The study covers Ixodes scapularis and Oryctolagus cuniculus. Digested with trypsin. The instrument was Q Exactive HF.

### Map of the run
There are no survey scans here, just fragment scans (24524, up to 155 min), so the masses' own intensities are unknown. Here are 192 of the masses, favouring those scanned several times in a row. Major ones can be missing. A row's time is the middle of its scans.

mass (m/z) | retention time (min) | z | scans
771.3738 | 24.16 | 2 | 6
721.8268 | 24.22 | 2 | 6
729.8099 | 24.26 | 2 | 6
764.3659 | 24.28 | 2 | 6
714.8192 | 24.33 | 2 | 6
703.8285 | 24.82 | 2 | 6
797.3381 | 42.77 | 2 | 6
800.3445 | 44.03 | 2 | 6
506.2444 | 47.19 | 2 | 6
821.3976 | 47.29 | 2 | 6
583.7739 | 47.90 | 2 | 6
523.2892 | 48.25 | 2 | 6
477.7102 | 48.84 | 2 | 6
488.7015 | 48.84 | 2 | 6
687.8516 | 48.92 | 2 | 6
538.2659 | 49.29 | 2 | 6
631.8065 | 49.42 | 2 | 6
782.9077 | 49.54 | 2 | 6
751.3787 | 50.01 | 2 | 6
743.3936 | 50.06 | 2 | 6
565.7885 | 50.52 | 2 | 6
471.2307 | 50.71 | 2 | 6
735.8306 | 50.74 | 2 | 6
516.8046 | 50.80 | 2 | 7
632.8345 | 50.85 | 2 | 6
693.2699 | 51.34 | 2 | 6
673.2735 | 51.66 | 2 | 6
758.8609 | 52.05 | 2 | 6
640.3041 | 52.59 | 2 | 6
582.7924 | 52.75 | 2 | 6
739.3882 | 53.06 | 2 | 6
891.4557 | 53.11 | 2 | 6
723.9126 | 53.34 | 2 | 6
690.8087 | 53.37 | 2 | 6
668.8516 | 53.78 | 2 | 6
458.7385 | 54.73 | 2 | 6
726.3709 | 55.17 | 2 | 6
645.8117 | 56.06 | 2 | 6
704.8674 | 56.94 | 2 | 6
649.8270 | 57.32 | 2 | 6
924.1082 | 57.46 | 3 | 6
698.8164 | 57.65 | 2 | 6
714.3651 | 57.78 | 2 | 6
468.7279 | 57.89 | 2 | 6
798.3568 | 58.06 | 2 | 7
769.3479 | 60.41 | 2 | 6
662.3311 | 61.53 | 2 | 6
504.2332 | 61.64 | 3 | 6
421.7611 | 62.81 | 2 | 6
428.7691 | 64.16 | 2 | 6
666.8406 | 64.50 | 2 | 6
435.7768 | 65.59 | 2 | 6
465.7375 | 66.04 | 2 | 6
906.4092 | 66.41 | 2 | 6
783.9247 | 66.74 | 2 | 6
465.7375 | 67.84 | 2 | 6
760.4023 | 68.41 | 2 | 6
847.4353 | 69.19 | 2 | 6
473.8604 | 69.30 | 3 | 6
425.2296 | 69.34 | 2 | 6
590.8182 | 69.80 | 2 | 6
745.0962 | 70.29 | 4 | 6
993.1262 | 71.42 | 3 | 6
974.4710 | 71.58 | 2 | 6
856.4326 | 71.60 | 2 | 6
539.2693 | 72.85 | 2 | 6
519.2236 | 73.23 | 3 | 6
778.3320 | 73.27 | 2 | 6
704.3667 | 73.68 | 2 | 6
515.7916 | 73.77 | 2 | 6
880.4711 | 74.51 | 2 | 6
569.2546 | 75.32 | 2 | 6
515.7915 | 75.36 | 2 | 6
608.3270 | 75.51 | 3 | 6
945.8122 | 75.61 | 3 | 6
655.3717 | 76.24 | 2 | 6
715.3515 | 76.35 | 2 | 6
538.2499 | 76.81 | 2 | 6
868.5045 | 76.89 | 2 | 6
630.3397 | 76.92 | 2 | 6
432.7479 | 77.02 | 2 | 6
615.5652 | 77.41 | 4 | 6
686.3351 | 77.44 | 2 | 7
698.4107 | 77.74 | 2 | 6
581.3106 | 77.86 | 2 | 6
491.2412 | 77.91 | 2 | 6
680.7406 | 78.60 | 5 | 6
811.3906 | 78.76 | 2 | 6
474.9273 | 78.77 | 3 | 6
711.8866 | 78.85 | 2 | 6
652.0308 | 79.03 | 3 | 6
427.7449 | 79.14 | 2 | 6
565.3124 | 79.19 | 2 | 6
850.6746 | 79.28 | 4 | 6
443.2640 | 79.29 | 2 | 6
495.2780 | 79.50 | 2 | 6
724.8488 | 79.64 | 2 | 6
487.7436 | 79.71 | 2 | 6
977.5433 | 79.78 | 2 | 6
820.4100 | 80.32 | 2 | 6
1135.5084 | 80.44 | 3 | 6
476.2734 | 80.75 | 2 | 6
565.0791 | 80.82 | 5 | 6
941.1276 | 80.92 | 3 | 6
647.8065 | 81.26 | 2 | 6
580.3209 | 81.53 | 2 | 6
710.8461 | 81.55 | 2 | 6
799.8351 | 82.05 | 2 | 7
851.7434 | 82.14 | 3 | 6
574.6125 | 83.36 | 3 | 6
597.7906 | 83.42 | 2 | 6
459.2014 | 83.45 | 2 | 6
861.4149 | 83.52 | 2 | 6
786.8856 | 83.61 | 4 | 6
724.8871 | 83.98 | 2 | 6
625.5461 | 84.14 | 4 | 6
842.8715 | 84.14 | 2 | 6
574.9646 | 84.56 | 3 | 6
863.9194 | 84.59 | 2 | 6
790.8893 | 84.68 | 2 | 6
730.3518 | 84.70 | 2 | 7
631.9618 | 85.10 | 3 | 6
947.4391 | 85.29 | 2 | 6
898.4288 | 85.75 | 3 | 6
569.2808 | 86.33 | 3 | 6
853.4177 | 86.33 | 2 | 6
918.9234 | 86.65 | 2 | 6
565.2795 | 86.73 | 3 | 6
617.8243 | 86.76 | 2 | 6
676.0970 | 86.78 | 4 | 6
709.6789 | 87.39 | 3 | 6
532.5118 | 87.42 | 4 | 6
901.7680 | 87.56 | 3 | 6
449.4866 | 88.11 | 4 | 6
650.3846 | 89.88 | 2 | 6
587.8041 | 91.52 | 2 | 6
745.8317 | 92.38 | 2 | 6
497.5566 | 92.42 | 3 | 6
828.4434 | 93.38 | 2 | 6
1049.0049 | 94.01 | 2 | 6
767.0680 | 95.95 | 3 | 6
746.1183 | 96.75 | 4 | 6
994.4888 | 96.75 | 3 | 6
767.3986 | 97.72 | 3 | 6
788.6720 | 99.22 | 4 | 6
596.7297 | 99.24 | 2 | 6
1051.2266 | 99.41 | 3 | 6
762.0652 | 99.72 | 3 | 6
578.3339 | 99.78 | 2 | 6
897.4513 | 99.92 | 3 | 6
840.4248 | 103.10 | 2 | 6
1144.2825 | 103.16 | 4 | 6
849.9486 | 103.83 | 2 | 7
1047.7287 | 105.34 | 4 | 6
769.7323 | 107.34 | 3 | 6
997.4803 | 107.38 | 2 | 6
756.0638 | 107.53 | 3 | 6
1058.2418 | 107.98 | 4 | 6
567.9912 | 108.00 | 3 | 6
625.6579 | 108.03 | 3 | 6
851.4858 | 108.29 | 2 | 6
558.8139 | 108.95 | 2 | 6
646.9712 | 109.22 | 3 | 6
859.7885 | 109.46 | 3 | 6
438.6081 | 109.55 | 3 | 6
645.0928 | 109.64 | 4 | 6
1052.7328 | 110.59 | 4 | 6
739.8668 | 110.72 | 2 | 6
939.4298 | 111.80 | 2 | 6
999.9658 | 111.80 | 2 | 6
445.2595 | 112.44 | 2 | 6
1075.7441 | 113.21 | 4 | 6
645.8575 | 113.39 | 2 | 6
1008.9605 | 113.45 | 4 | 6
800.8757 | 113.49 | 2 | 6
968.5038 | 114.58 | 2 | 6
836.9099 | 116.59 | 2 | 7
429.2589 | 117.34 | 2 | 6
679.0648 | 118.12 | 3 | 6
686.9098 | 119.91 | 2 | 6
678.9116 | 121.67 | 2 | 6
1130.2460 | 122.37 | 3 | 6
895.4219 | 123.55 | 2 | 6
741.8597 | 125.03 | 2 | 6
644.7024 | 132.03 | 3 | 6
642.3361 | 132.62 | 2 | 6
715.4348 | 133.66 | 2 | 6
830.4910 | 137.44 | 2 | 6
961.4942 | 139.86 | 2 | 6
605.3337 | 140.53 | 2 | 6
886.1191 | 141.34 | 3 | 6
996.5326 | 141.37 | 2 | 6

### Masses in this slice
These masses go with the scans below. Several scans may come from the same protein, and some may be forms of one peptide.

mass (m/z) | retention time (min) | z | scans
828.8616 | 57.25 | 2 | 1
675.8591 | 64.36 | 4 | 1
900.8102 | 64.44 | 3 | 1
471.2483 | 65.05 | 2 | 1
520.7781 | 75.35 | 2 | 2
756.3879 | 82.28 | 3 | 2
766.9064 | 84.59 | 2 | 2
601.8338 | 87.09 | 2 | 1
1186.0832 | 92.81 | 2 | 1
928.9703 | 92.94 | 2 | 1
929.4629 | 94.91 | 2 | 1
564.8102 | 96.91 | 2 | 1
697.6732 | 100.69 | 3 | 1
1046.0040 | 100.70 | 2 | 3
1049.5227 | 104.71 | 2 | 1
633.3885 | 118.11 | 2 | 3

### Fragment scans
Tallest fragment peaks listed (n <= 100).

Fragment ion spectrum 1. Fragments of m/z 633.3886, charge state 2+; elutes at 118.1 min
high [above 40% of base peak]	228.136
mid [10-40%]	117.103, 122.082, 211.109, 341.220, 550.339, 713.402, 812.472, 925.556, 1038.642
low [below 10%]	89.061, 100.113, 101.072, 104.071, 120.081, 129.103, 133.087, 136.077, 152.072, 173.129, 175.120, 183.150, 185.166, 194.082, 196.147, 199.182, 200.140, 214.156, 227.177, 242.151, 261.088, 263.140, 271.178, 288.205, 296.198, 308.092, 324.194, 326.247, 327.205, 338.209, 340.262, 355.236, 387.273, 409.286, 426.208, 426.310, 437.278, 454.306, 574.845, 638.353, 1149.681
Top candidate: VQLLVYYVLR
Posterior probability: 99%
Runners-up: n/a
Ion assignments: Q immonium 101.072 | Y immonium 136.077 | y1 175.120 | internal-LL-CO 199.182 | a2 200.140 | b2-NH3 211.109 | internal-QL-CO 214.156 | internal-LL 227.177 | b2 228.136 | internal-QL 242.151 | internal-VY 263.140 | y2-NH3 271.178 | y2 288.205 | b3-NH3 324.194 | internal-LLV 326.247 | b3 341.220 | internal-QLL 355.236 | y3 387.273 | internal-VYY 426.208 | a4 426.310 | b4-NH3 437.278 | b4 454.306 | y4 550.339 | y5 713.402 | y6 812.472 | y7 925.556 | y8 1038.642 | y9-NH3 1149.681

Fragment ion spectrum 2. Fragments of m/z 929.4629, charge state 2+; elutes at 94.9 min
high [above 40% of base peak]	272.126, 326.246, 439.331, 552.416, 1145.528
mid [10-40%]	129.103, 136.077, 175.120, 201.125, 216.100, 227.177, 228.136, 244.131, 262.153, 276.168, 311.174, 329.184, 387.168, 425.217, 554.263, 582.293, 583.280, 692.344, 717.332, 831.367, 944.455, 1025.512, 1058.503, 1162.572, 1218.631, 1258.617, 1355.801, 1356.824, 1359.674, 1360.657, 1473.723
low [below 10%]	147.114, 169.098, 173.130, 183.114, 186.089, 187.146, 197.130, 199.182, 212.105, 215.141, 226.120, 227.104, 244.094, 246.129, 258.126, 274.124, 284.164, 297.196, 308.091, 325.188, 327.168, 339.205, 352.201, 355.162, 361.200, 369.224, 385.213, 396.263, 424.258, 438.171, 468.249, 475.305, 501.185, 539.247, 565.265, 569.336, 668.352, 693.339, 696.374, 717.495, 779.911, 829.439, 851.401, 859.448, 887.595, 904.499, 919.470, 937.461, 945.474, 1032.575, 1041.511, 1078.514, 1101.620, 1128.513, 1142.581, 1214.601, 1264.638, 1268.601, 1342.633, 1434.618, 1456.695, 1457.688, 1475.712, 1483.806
Top candidate: N(+0.98)GVLNTISNLNYEYSR
Posterior probability: 95%
Runners-up: n/a
Ion assignments: Y immonium 136.077 | y1 175.120 | a3 244.131 | y2 262.153 | b3 272.126 | internal-LNT-H2O 311.174 | internal-LNT 329.184 | b4 385.213 | y3 425.217 | y4 554.263 | b6-H2O 582.293 | b6-NH3 583.280 | b7-NH3 696.374 | y5 717.332 | y6 831.367 | y7 944.455 | y8 1058.503 | y9-NH3 1128.513 | y9 1145.528 | y10 1258.617 | y11-NH3 1342.633 | y11 1359.674 | y12-NH3 1456.695 | y12-NH3 isotope 1457.688 | y12 1473.723

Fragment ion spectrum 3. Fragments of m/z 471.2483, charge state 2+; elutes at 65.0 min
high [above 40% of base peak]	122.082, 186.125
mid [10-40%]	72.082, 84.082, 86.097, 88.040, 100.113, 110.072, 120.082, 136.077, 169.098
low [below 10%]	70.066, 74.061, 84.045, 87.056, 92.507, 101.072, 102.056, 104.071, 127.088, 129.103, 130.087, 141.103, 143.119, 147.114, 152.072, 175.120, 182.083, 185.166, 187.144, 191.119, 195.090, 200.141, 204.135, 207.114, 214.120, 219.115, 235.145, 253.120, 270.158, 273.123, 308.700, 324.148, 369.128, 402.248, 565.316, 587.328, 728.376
Top candidate: NVYYNLR
Posterior probability: 95%
Runners-up: n/a
Ion assignments: V immonium 72.082 | L/I immonium 86.097 | a1 87.056 | Y immonium 136.077 | y1 175.120 | a2 186.125 | b2 214.120 | y3 402.248 | y4 565.316 | y5 728.376

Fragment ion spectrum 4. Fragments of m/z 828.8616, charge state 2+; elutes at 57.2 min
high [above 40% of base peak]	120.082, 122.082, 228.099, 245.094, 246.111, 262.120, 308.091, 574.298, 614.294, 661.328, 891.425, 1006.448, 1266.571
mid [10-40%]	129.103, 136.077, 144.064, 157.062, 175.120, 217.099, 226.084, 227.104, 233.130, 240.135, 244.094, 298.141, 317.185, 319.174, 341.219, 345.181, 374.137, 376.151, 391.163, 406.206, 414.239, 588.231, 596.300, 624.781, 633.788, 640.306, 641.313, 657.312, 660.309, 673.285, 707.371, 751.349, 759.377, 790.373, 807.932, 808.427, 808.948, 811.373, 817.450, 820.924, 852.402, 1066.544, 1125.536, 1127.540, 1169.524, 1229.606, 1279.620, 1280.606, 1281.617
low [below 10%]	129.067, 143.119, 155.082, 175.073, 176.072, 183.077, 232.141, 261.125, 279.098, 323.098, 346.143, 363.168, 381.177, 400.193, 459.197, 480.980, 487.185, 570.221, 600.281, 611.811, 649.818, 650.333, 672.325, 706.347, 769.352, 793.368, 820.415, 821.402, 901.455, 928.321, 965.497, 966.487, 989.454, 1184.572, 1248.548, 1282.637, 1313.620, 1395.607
Top candidate: FNEPYDTESPASSGR
Posterior probability: 90%
Runners-up: n/a
Ion assignments: F immonium 120.082 | Y immonium 136.077 | internal-SS-H2O 157.062 | internal-SS 175.073 | y1 175.120 | internal-NE-H2O 226.084 | internal-EP 227.104 | internal-ASS-H2O 228.099 | y2 232.141 | internal-PY-CO 233.130 | internal-NE 244.094 | b2-NH3 245.094 | internal-ASS 246.111 | internal-PY 261.125 | b2 262.120 | internal-YD 279.098 | y3 319.174 | a3 363.168 | b3-NH3 374.137 | internal-PYD 376.151 | b3 391.163 | y4 406.206 | y6 574.298 | y12-H2O++ 624.781 | y12++ 633.788 | y7 661.328 | y8 790.373 | y9 891.425 | y10 1006.448 | y11 1169.524 | y12-H2O 1248.548 | y12 1266.571 | y13 1395.607

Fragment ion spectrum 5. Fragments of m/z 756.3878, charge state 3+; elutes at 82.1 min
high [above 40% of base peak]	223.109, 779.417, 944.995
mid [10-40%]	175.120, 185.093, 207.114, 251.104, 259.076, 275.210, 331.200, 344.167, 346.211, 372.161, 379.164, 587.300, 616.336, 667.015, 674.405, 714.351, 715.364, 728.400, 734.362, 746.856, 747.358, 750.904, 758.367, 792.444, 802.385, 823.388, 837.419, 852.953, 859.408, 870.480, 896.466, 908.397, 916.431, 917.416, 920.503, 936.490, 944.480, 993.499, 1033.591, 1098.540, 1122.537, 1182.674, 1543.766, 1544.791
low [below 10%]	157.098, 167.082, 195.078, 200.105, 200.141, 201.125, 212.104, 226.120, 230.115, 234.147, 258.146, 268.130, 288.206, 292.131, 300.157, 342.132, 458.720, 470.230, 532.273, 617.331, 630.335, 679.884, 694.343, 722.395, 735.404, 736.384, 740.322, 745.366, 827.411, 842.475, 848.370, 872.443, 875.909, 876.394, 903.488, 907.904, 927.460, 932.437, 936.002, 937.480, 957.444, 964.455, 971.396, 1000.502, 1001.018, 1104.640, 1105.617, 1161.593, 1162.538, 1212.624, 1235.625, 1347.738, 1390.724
Top candidate: SYQPSFGGGGFGGALRPVADAQK
Posterior probability: 90%
Runners-up: n/a
Ion assignments: a2 223.109 | b2 251.104 | y2-NH3 258.146 | internal-SFG 292.131 | y3 346.211 | b3 379.164 | y5 532.273 | y20+++ 630.335 | y15++ 722.395 | y7 728.400 | y16++ 750.904 | y17++ 779.417 | y18++ 852.953 | y19++ 896.466 | y20-NH3++ 936.490 | y20++ 944.995 | y21-NH3++ 1000.502 | y12 1182.674

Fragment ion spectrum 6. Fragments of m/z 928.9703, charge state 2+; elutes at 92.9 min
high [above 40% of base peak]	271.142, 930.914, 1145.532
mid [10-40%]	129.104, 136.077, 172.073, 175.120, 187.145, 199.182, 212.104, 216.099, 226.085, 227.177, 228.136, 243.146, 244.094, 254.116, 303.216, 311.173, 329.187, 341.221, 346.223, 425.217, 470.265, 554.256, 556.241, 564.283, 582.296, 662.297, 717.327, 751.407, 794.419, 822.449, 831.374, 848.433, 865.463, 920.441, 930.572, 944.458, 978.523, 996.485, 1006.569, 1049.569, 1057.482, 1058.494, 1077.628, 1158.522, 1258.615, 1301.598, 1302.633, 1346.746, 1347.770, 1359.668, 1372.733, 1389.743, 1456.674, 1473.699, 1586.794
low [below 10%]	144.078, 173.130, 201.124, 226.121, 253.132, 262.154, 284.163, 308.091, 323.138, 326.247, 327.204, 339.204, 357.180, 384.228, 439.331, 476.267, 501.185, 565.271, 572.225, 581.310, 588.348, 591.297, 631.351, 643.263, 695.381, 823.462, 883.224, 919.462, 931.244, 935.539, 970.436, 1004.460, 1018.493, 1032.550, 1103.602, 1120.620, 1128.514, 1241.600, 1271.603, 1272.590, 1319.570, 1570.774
Against scan 2, this peptide measures about 0.99 Da lighter. Recurring here: that scan's y5, y6, y7, y8, y9, y10, y11 and y12. Moved by the same mass: scan 2's b3 to 271.142, b4 to 384.228.
Top candidate: NGVLNTISNLNYEYSR
Posterior probability: 99%
Runners-up: n/a
Ion assignments: Y immonium 136.077 | a2 144.078 | b2 172.073 | internal-IS-CO 173.130 | y1 175.120 | internal-IS 201.124 | internal-NT 216.099 | internal-LN 228.136 | a3 243.146 | b3-H2O 253.132 | b3-NH3 254.116 | y2 262.154 | b3 271.142 | internal-LNT-H2O 311.173 | internal-VLN 327.204 | internal-LNT 329.187 | b4 384.228 | y3 425.217 | y4 554.256 | b6-H2O 581.310 | b6-NH3 582.296 | b7-NH3 695.381 | y5 717.327 | y6 831.374 | y7 944.458 | y8 1058.494 | y9-NH3 1128.514 | y9 1145.532 | y10-NH3 1241.600 | y10 1258.615 | y11 1359.668 | y12-NH3 1456.674 | y12 1473.699 | y13 1586.794

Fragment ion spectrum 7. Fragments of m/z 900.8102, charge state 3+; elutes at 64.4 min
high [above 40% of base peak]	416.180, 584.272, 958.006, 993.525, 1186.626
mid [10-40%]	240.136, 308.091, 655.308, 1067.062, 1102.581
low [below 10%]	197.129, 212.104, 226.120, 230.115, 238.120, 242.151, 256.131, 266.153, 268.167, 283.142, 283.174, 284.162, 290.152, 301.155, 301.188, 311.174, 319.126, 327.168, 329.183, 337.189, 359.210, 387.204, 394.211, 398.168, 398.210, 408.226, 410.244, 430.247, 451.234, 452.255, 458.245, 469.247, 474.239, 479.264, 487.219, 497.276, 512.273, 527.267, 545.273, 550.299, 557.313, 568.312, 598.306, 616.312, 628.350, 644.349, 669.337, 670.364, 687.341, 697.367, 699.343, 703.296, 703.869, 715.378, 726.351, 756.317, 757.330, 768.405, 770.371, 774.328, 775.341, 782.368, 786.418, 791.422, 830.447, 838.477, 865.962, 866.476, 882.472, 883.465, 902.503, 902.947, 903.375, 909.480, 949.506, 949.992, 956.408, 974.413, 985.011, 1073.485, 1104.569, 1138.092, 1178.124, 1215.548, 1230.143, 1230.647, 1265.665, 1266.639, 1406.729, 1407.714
Top candidate: VAASPAAFAPSAPRPPSGQAAQGTHSIR
Posterior probability: 90%
Runners-up: n/a
Ion assignments: internal-AAS-H2O 212.104 | internal-AAS 230.115 | internal-ASP-H2O 238.120 | internal-PAA 240.136 | b3 242.151 | internal-ASP 256.131 | internal-AAF 290.152 | a4 301.188 | b4-H2O 311.174 | y6-NH3++ 327.168 | b4 329.183 | internal-PAAF 387.204 | b5-H2O 408.226 | internal-PAAFA 458.245 | b6-H2O 479.264 | b6 497.276 | b7-H2O 550.299 | b7 568.312 | y12-NH3++ 598.306 | y6 670.364 | b8-H2O 697.367 | y14++ 703.869 | b8 715.378 | b9-H2O 768.405 | b9 786.418 | y16++ 830.447 | y17++ 865.962 | b10 883.465 | y18++ 909.480 | y19-NH3++ 949.506 | y19++ 958.006 | y20-NH3++ 985.011 | y20++ 993.525 | y21++ 1067.062 | y22++ 1102.581 | y23++ 1138.092 | y24-NH3++ 1178.124 | y24++ 1186.626 | y25++ 1230.143 | y25++ isotope 1230.647 | y26++ 1265.665 | y14 1406.729

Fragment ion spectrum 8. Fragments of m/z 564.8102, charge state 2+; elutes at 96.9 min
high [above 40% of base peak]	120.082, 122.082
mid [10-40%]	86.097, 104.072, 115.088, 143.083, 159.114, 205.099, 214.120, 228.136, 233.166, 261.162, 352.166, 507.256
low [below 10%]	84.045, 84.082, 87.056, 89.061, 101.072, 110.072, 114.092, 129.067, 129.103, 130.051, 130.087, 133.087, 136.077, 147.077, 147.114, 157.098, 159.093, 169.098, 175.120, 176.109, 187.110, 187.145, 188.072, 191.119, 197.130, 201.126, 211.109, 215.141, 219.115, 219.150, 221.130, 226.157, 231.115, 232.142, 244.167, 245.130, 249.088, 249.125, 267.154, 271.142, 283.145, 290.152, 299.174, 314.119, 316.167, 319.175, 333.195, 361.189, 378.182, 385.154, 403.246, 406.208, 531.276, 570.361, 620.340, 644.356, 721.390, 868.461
Top candidate: LFFTLTSSGR
Posterior probability: 99%
Runners-up: n/a
Ion assignments: L/I immonium 86.097 | F immonium 120.082 | y1 175.120 | y2 232.142 | a2 233.166 | b2 261.162 | y3 319.175 | y4 406.208 | y5 507.256 | y6 620.340 | y7 721.390 | y8 868.461

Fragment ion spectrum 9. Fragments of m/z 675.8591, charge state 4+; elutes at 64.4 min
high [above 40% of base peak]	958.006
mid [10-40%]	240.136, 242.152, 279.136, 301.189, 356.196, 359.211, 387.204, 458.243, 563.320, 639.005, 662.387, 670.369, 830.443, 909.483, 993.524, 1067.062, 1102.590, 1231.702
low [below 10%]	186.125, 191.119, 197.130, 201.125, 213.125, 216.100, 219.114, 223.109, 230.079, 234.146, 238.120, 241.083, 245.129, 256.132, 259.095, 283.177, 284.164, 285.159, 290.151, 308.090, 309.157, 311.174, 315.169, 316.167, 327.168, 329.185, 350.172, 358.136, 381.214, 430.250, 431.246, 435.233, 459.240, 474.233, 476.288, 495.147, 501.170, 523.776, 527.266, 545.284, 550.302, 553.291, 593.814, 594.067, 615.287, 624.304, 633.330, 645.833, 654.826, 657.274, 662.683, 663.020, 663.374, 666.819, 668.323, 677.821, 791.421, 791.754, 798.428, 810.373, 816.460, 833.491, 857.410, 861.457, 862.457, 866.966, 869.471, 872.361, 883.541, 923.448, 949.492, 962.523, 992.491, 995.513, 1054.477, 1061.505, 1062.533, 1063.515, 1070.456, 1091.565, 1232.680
Same neutral mass as scan 7, at another charge and at about the same time. Recurring here: scan 7's b4, y6, y16++, y18++, y19++, y20++, y21++ and y22++.
Top candidate: VAASPAAFAPSAPRPPSGQAAQGTHSIR
Posterior probability: 90%
Runners-up: n/a
Ion assignments: internal-ASP-H2O 238.120 | internal-PAA 240.136 | b3 242.152 | internal-ASP 256.132 | internal-AAF 290.151 | a4 301.189 | b4-H2O 311.174 | internal-FAP 316.167 | internal-AASP 327.168 | b4 329.185 | internal-PAAF 387.204 | y8++ 435.233 | internal-PAAFA 458.243 | b7-H2O 550.302 | y26++++ 633.330 | y19+++ 639.005 | y20+++ 662.683 | y20+++ isotope 663.020 | y6 670.369 | y24+++ 791.421 | y24+++ isotope 791.754 | y7 798.428 | y16++ 830.443 | y8 869.471 | y18++ 909.483 | y19-NH3++ 949.492 | y19++ 958.006 | y20++ 993.524 | y21++ 1067.062 | y22++ 1102.590

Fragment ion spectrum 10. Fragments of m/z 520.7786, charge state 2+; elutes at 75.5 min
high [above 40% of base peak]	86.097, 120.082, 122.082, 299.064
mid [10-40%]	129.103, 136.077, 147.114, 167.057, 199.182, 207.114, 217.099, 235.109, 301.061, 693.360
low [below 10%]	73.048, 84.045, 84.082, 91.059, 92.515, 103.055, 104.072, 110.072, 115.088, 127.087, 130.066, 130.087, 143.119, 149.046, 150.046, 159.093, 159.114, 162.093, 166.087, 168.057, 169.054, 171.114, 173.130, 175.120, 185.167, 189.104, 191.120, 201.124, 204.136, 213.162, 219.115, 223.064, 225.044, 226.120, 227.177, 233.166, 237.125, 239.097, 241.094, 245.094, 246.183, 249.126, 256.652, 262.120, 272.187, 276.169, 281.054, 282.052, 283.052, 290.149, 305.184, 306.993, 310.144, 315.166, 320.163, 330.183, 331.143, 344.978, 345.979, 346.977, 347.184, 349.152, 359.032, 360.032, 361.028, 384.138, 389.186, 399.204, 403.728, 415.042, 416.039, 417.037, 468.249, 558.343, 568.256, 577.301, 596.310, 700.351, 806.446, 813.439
Top candidate: FSLPQYGTK
Posterior probability: 99%
Runners-up: n/a
Ion assignments: Q-NH3 immonium 84.045 | K-NH3 immonium 84.082 | L/I immonium 86.097 | F immonium 120.082 | y1-H2O 129.103 | y1-NH3 130.087 | Y immonium 136.077 | y1 147.114 | internal-SL-CO 173.130 | internal-SL 201.124 | a2 207.114 | b2-H2O 217.099 | internal-PQ 226.120 | b2 235.109 | y3 305.184 | b3-H2O 330.183 | y6++ 347.184 | internal-QYG 349.152 | internal-PQY 389.186 | y7++ 403.728 | y4 468.249 | y5 596.310 | y6 693.360 | y7 806.446

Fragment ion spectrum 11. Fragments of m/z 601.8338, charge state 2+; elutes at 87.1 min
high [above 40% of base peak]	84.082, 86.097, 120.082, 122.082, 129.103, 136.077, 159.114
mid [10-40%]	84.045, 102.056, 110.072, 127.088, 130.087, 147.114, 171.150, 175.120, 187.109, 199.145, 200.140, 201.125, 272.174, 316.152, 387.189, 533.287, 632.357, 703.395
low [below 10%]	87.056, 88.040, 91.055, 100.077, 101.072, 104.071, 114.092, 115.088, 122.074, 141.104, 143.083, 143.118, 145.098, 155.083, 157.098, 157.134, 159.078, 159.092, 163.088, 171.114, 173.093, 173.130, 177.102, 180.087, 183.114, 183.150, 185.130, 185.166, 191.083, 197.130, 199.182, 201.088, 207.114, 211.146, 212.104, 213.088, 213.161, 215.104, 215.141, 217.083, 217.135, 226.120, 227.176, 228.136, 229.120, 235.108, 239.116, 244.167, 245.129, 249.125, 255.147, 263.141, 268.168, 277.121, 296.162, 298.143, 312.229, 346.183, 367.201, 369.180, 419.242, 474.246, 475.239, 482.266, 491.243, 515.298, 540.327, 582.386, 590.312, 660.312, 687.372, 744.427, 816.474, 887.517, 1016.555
Top candidate: SVEALAVNFPR
Posterior probability: 99%
Runners-up: n/a
Ion assignments: E-H2O immonium 84.045 | L/I immonium 86.097 | N immonium 87.056 | E immonium 102.056 | F immonium 120.082 | a2 159.114 | y1 175.120 | b2 187.109 | y2-NH3 255.147 | y2 272.174 | b3-H2O 298.143 | b3 316.152 | b4-H2O 369.180 | b4 387.189 | y3 419.242 | b5-H2O 482.266 | y4 533.287 | y5 632.357 | y6 703.395 | y7 816.474 | y8 887.517 | y9 1016.555

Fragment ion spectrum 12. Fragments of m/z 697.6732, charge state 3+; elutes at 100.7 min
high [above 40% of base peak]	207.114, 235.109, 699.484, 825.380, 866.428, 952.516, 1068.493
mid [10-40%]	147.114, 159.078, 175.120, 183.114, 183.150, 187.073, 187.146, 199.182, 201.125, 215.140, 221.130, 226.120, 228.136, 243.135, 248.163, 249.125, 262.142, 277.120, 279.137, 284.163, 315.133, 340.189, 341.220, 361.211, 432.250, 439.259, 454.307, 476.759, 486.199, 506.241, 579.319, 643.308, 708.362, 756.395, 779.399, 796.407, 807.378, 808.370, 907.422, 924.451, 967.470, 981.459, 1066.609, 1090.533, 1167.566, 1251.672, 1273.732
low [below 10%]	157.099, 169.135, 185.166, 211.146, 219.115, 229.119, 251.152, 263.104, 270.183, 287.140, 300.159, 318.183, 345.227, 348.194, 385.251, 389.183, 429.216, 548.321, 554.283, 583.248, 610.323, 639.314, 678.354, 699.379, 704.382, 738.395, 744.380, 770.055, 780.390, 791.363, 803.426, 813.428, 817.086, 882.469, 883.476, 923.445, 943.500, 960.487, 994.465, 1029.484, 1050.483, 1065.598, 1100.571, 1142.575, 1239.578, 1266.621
Top candidate: DAQGNPLEVVSDSAEFAVDK
Posterior probability: 99%
Runners-up: n/a
Ion assignments: y1 147.114 | a2 159.078 | b2 187.073 | y2 262.142 | a3 287.140 | b3 315.133 | internal-FAV 318.183 | internal-PLE 340.189 | y3 361.211 | y4 432.250 | internal-PLEV 439.259 | b5 486.199 | y5 579.319 | b6 583.248 | y6 708.362 | y7 779.399 | b8 825.380 | y8 866.428 | b9-NH3 907.422 | b9 924.451 | y9 981.459 | y10-H2O 1050.483 | y10 1068.493 | y11 1167.566 | y12 1266.621

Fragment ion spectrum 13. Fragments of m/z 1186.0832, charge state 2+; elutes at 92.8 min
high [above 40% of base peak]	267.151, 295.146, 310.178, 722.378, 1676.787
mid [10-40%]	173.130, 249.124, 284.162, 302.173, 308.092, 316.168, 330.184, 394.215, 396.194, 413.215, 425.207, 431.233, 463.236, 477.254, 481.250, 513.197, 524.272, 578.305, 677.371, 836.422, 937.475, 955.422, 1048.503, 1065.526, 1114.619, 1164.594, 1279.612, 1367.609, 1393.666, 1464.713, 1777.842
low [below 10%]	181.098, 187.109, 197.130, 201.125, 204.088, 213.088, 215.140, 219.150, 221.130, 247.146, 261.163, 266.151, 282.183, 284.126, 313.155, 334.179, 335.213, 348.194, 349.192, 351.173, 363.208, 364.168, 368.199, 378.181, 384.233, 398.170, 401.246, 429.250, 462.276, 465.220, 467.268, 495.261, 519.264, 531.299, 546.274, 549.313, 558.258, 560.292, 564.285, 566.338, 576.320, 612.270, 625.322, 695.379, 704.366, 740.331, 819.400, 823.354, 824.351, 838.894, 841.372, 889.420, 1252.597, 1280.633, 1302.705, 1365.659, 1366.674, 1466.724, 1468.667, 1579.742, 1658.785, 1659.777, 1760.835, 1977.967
Top candidate: FFVSITPDANDVQTNPTVDYK
Posterior probability: 99%
Runners-up: n/a
Ion assignments: internal-SI-CO 173.130 | internal-VS 187.109 | internal-IT-H2O 197.130 | internal-SI 201.125 | internal-PD 213.088 | internal-IT 215.140 | internal-FV-CO 219.150 | internal-FV 247.146 | a2 267.151 | internal-PDA 284.126 | internal-SIT-H2O 284.162 | b2 295.146 | internal-SIT 302.173 | y2 310.178 | internal-TNP 313.155 | internal-FVS-H2O 316.168 | internal-FVS 334.179 | b3 394.215 | internal-PDAN 398.170 | y3 425.207 | b4-H2O 463.236 | b4 481.250 | internal-PDAND 513.197 | y4 524.272 | b5-H2O 576.320 | internal-PDANDV 612.270 | y5 625.322 | b6-H2O 677.371 | b6 695.379 | y6-H2O 704.366 | y6 722.378 | y7-NH3 819.400 | y7 836.422 | y15++ 838.894 | y16++ 889.420 | y8 937.475 | y9-NH3 1048.503 | y9 1065.526 | y10 1164.594 | y11 1279.612 | y12 1393.666 | y13 1464.713 | y14 1579.742 | y15-H2O 1658.785 | y15-NH3 1659.777 | y15 1676.787 | y16-NH3 1760.835 | y16 1777.842 | y18 1977.967

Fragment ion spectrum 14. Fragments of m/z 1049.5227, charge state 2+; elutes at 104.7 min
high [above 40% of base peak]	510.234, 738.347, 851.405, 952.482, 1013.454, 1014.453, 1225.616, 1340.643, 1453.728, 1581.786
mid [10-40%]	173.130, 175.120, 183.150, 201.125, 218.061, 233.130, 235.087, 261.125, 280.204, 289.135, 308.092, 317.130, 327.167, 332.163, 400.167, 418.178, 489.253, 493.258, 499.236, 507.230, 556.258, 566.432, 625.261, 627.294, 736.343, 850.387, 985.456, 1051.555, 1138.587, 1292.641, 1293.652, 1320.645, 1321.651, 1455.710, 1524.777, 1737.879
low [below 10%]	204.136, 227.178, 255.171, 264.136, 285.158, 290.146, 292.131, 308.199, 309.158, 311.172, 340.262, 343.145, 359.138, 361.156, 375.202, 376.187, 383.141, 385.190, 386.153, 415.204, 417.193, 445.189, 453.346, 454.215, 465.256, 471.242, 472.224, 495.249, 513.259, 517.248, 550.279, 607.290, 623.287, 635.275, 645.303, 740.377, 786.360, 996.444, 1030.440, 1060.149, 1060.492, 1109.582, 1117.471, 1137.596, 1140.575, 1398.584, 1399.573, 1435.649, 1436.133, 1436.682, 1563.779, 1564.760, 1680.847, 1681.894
Top candidate: SLC(+57.02)GVGALDSSVTLLDGYDR
Posterior probability: 90%
Runners-up: n/a
Ion assignments: a2 173.130 | y1 175.120 | b2 201.125 | internal-C(+57.02)G 218.061 | internal-LL 227.178 | internal-GVGA 285.158 | y2 290.146 | internal-C(+57.02)GV 317.130 | b3-H2O 343.145 | b3 361.156 | b4-H2O 400.167 | b4 418.178 | a5 489.253 | b5-H2O 499.236 | y4 510.234 | b5 517.248 | b6-H2O 556.258 | y5 625.261 | b7-H2O 627.294 | b7 645.303 | y6 738.347 | b8-H2O 740.377 | y8 952.482 | y9 1051.555 | y10 1138.587 | y11 1225.616 | y12 1340.643 | y13 1453.728 | y14 1524.777 | y15-H2O 1563.779 | y15-NH3 1564.760 | y15 1581.786 | y16 1680.847 | y17 1737.879

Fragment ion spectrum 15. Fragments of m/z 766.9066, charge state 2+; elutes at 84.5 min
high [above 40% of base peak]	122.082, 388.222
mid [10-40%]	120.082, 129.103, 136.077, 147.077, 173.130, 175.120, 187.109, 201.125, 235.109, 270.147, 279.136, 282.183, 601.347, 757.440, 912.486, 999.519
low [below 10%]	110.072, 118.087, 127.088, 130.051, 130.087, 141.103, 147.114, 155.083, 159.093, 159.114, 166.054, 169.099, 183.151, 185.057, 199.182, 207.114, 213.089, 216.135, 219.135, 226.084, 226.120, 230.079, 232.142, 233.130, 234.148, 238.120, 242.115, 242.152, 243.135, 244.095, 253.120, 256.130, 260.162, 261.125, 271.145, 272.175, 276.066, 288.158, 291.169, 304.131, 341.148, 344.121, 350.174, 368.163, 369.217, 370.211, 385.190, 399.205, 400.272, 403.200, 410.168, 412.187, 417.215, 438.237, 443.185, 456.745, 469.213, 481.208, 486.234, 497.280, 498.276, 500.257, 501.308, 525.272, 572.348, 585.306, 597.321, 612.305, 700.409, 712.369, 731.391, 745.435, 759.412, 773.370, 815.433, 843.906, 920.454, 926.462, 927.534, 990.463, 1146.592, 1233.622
Top candidate: VSLSFSPDQALPGSK
Posterior probability: 99%
Runners-up: n/a
Ion assignments: F immonium 120.082 | y1-H2O 129.103 | y1-NH3 130.087 | y1 147.114 | a2 159.114 | b2-H2O 169.099 | b2 187.109 | y2-H2O 216.135 | y2 234.148 | internal-PGS 242.115 | internal-SLS-H2O 270.147 | b3-H2O 282.183 | internal-SLS 288.158 | y3 291.169 | internal-PDQ 341.148 | b4-H2O 369.217 | y4-H2O 370.211 | y4 388.222 | internal-PDQA 412.187 | y9++ 456.745 | y10++ 500.257 | y5 501.308 | internal-PDQAL 525.272 | y6 572.348 | y7 700.409 | y8 815.433 | y9 912.486 | y10 999.519 | y11 1146.592 | y12 1233.622

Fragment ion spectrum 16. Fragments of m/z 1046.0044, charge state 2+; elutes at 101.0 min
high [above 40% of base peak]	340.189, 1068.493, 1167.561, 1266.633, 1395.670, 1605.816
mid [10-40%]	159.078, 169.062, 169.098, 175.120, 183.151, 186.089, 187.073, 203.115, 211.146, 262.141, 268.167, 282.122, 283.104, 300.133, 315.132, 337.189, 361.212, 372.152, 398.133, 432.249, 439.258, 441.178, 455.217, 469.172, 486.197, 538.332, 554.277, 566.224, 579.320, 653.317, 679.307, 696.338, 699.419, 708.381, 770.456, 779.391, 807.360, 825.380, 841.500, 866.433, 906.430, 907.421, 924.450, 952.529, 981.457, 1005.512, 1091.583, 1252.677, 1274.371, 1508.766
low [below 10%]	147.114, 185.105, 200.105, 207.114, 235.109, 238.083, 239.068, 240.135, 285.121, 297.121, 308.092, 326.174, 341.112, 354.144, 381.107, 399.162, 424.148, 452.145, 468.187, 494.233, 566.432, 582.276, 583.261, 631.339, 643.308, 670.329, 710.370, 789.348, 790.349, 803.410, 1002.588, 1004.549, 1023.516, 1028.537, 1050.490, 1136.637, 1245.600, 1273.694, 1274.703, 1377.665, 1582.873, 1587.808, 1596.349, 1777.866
Same neutral mass as scan 12, in a different charge state and at about the same time. Shared peaks include that scan's y4, y5, y7, y8, y9, y10, y11 and y12.
Top candidate: DAQGNPLEVVSDSAEFAVDK
Posterior probability: 99%
Runners-up: n/a
Ion assignments: y1 147.114 | a2 159.078 | b2-H2O 169.062 | internal-PL-CO 183.151 | internal-QG 186.089 | b2 187.073 | internal-AQ 200.105 | internal-PL 211.146 | y2 262.141 | b3-H2O 297.121 | internal-QGN 300.133 | b3 315.132 | internal-PLE 340.189 | b4-H2O 354.144 | y3 361.212 | b4 372.152 | y4 432.249 | internal-PLEV 439.258 | b5-H2O 468.187 | b5-NH3 469.172 | b5 486.197 | internal-PLEVV 538.332 | b6-NH3 566.224 | y5 579.320 | b7-NH3 679.307 | b7 696.338 | y7 779.391 | y15++ 803.410 | b8 825.380 | y8 866.433 | b9-H2O 906.430 | b9-NH3 907.421 | b9 924.450 | y9 981.457 | b10-H2O 1005.512 | b10 1023.516 | y10-H2O 1050.490 | y10 1068.493 | y11 1167.561 | y12 1266.633 | y13-H2O 1377.665 | y13 1395.670 | y14 1508.766 | y15-H2O 1587.808 | y15 1605.816

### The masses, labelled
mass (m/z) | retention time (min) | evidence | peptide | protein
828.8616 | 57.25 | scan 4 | FNEPYDTESPASSGR | Putative alpha-macroglobulin (A0A4D5RM39)
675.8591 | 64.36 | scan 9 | VAASPAAFAPSAPRPPSGQAAQGTHSIR | Putative alpha-macroglobulin (A0A4D5RM39)
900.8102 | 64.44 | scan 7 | VAASPAAFAPSAPRPPSGQAAQGTHSIR | Putative alpha-macroglobulin (A0A4D5RM39)
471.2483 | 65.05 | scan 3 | NVYYNLR | Putative alpha-macroglobulin (A0A4D5RM39)
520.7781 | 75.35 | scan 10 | FSLPQYGTK | Putative alpha-macroglobulin (A0A4D5RM39)
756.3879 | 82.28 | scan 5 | SYQPSFGGGGFGGALRPVADAQK | Putative alpha-macroglobulin (A0A4D5RM39)
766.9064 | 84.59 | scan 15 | VSLSFSPDQALPGSK | Putative alpha-macroglobulin (A0A4D5RM39)
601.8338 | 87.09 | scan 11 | SVEALAVNFPR | Putative alpha-macroglobulin (A0A4D5RM39)
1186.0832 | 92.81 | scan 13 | FFVSITPDANDVQTNPTVDYK | Putative alpha-macroglobulin (A0A4D5RM39)
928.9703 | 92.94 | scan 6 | NGVLNTISNLNYEYSR | Putative alpha-macroglobulin (A0A4D5RM39)
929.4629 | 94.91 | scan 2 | N(+0.98)GVLNTISNLNYEYSR | Putative alpha-macroglobulin (A0A4D5RM39)
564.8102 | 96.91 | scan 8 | LFFTLTSSGR | Putative alpha-macroglobulin (A0A4D5RM39)
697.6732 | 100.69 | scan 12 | DAQGNPLEVVSDSAEFAVDK | Putative alpha-macroglobulin (A0A4D5RM39)
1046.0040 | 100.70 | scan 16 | DAQGNPLEVVSDSAEFAVDK | Putative alpha-macroglobulin (A0A4D5RM39)
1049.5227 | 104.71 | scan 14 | SLC(+57.02)GVGALDSSVTLLDGYDR | Putative alpha-macroglobulin (A0A4D5RM39)
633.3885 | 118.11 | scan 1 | VQLLVYYVLR | Putative alpha-macroglobulin (A0A4D5RM39)

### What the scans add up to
- Scans 1, 2, 3, 4, 5, 6, 7, 8, 9, 10, 11, 12, 13, 14, 15 and 16: 13 peptides of Putative alpha-macroglobulin (A0A4D5RM39). These scans cover residues 101-107, 234-254, 432-440, 445-455, 516-525, 592-621, 627-641, 652-671, 675-690, 706-720 and 776-826 of its 1550 residues.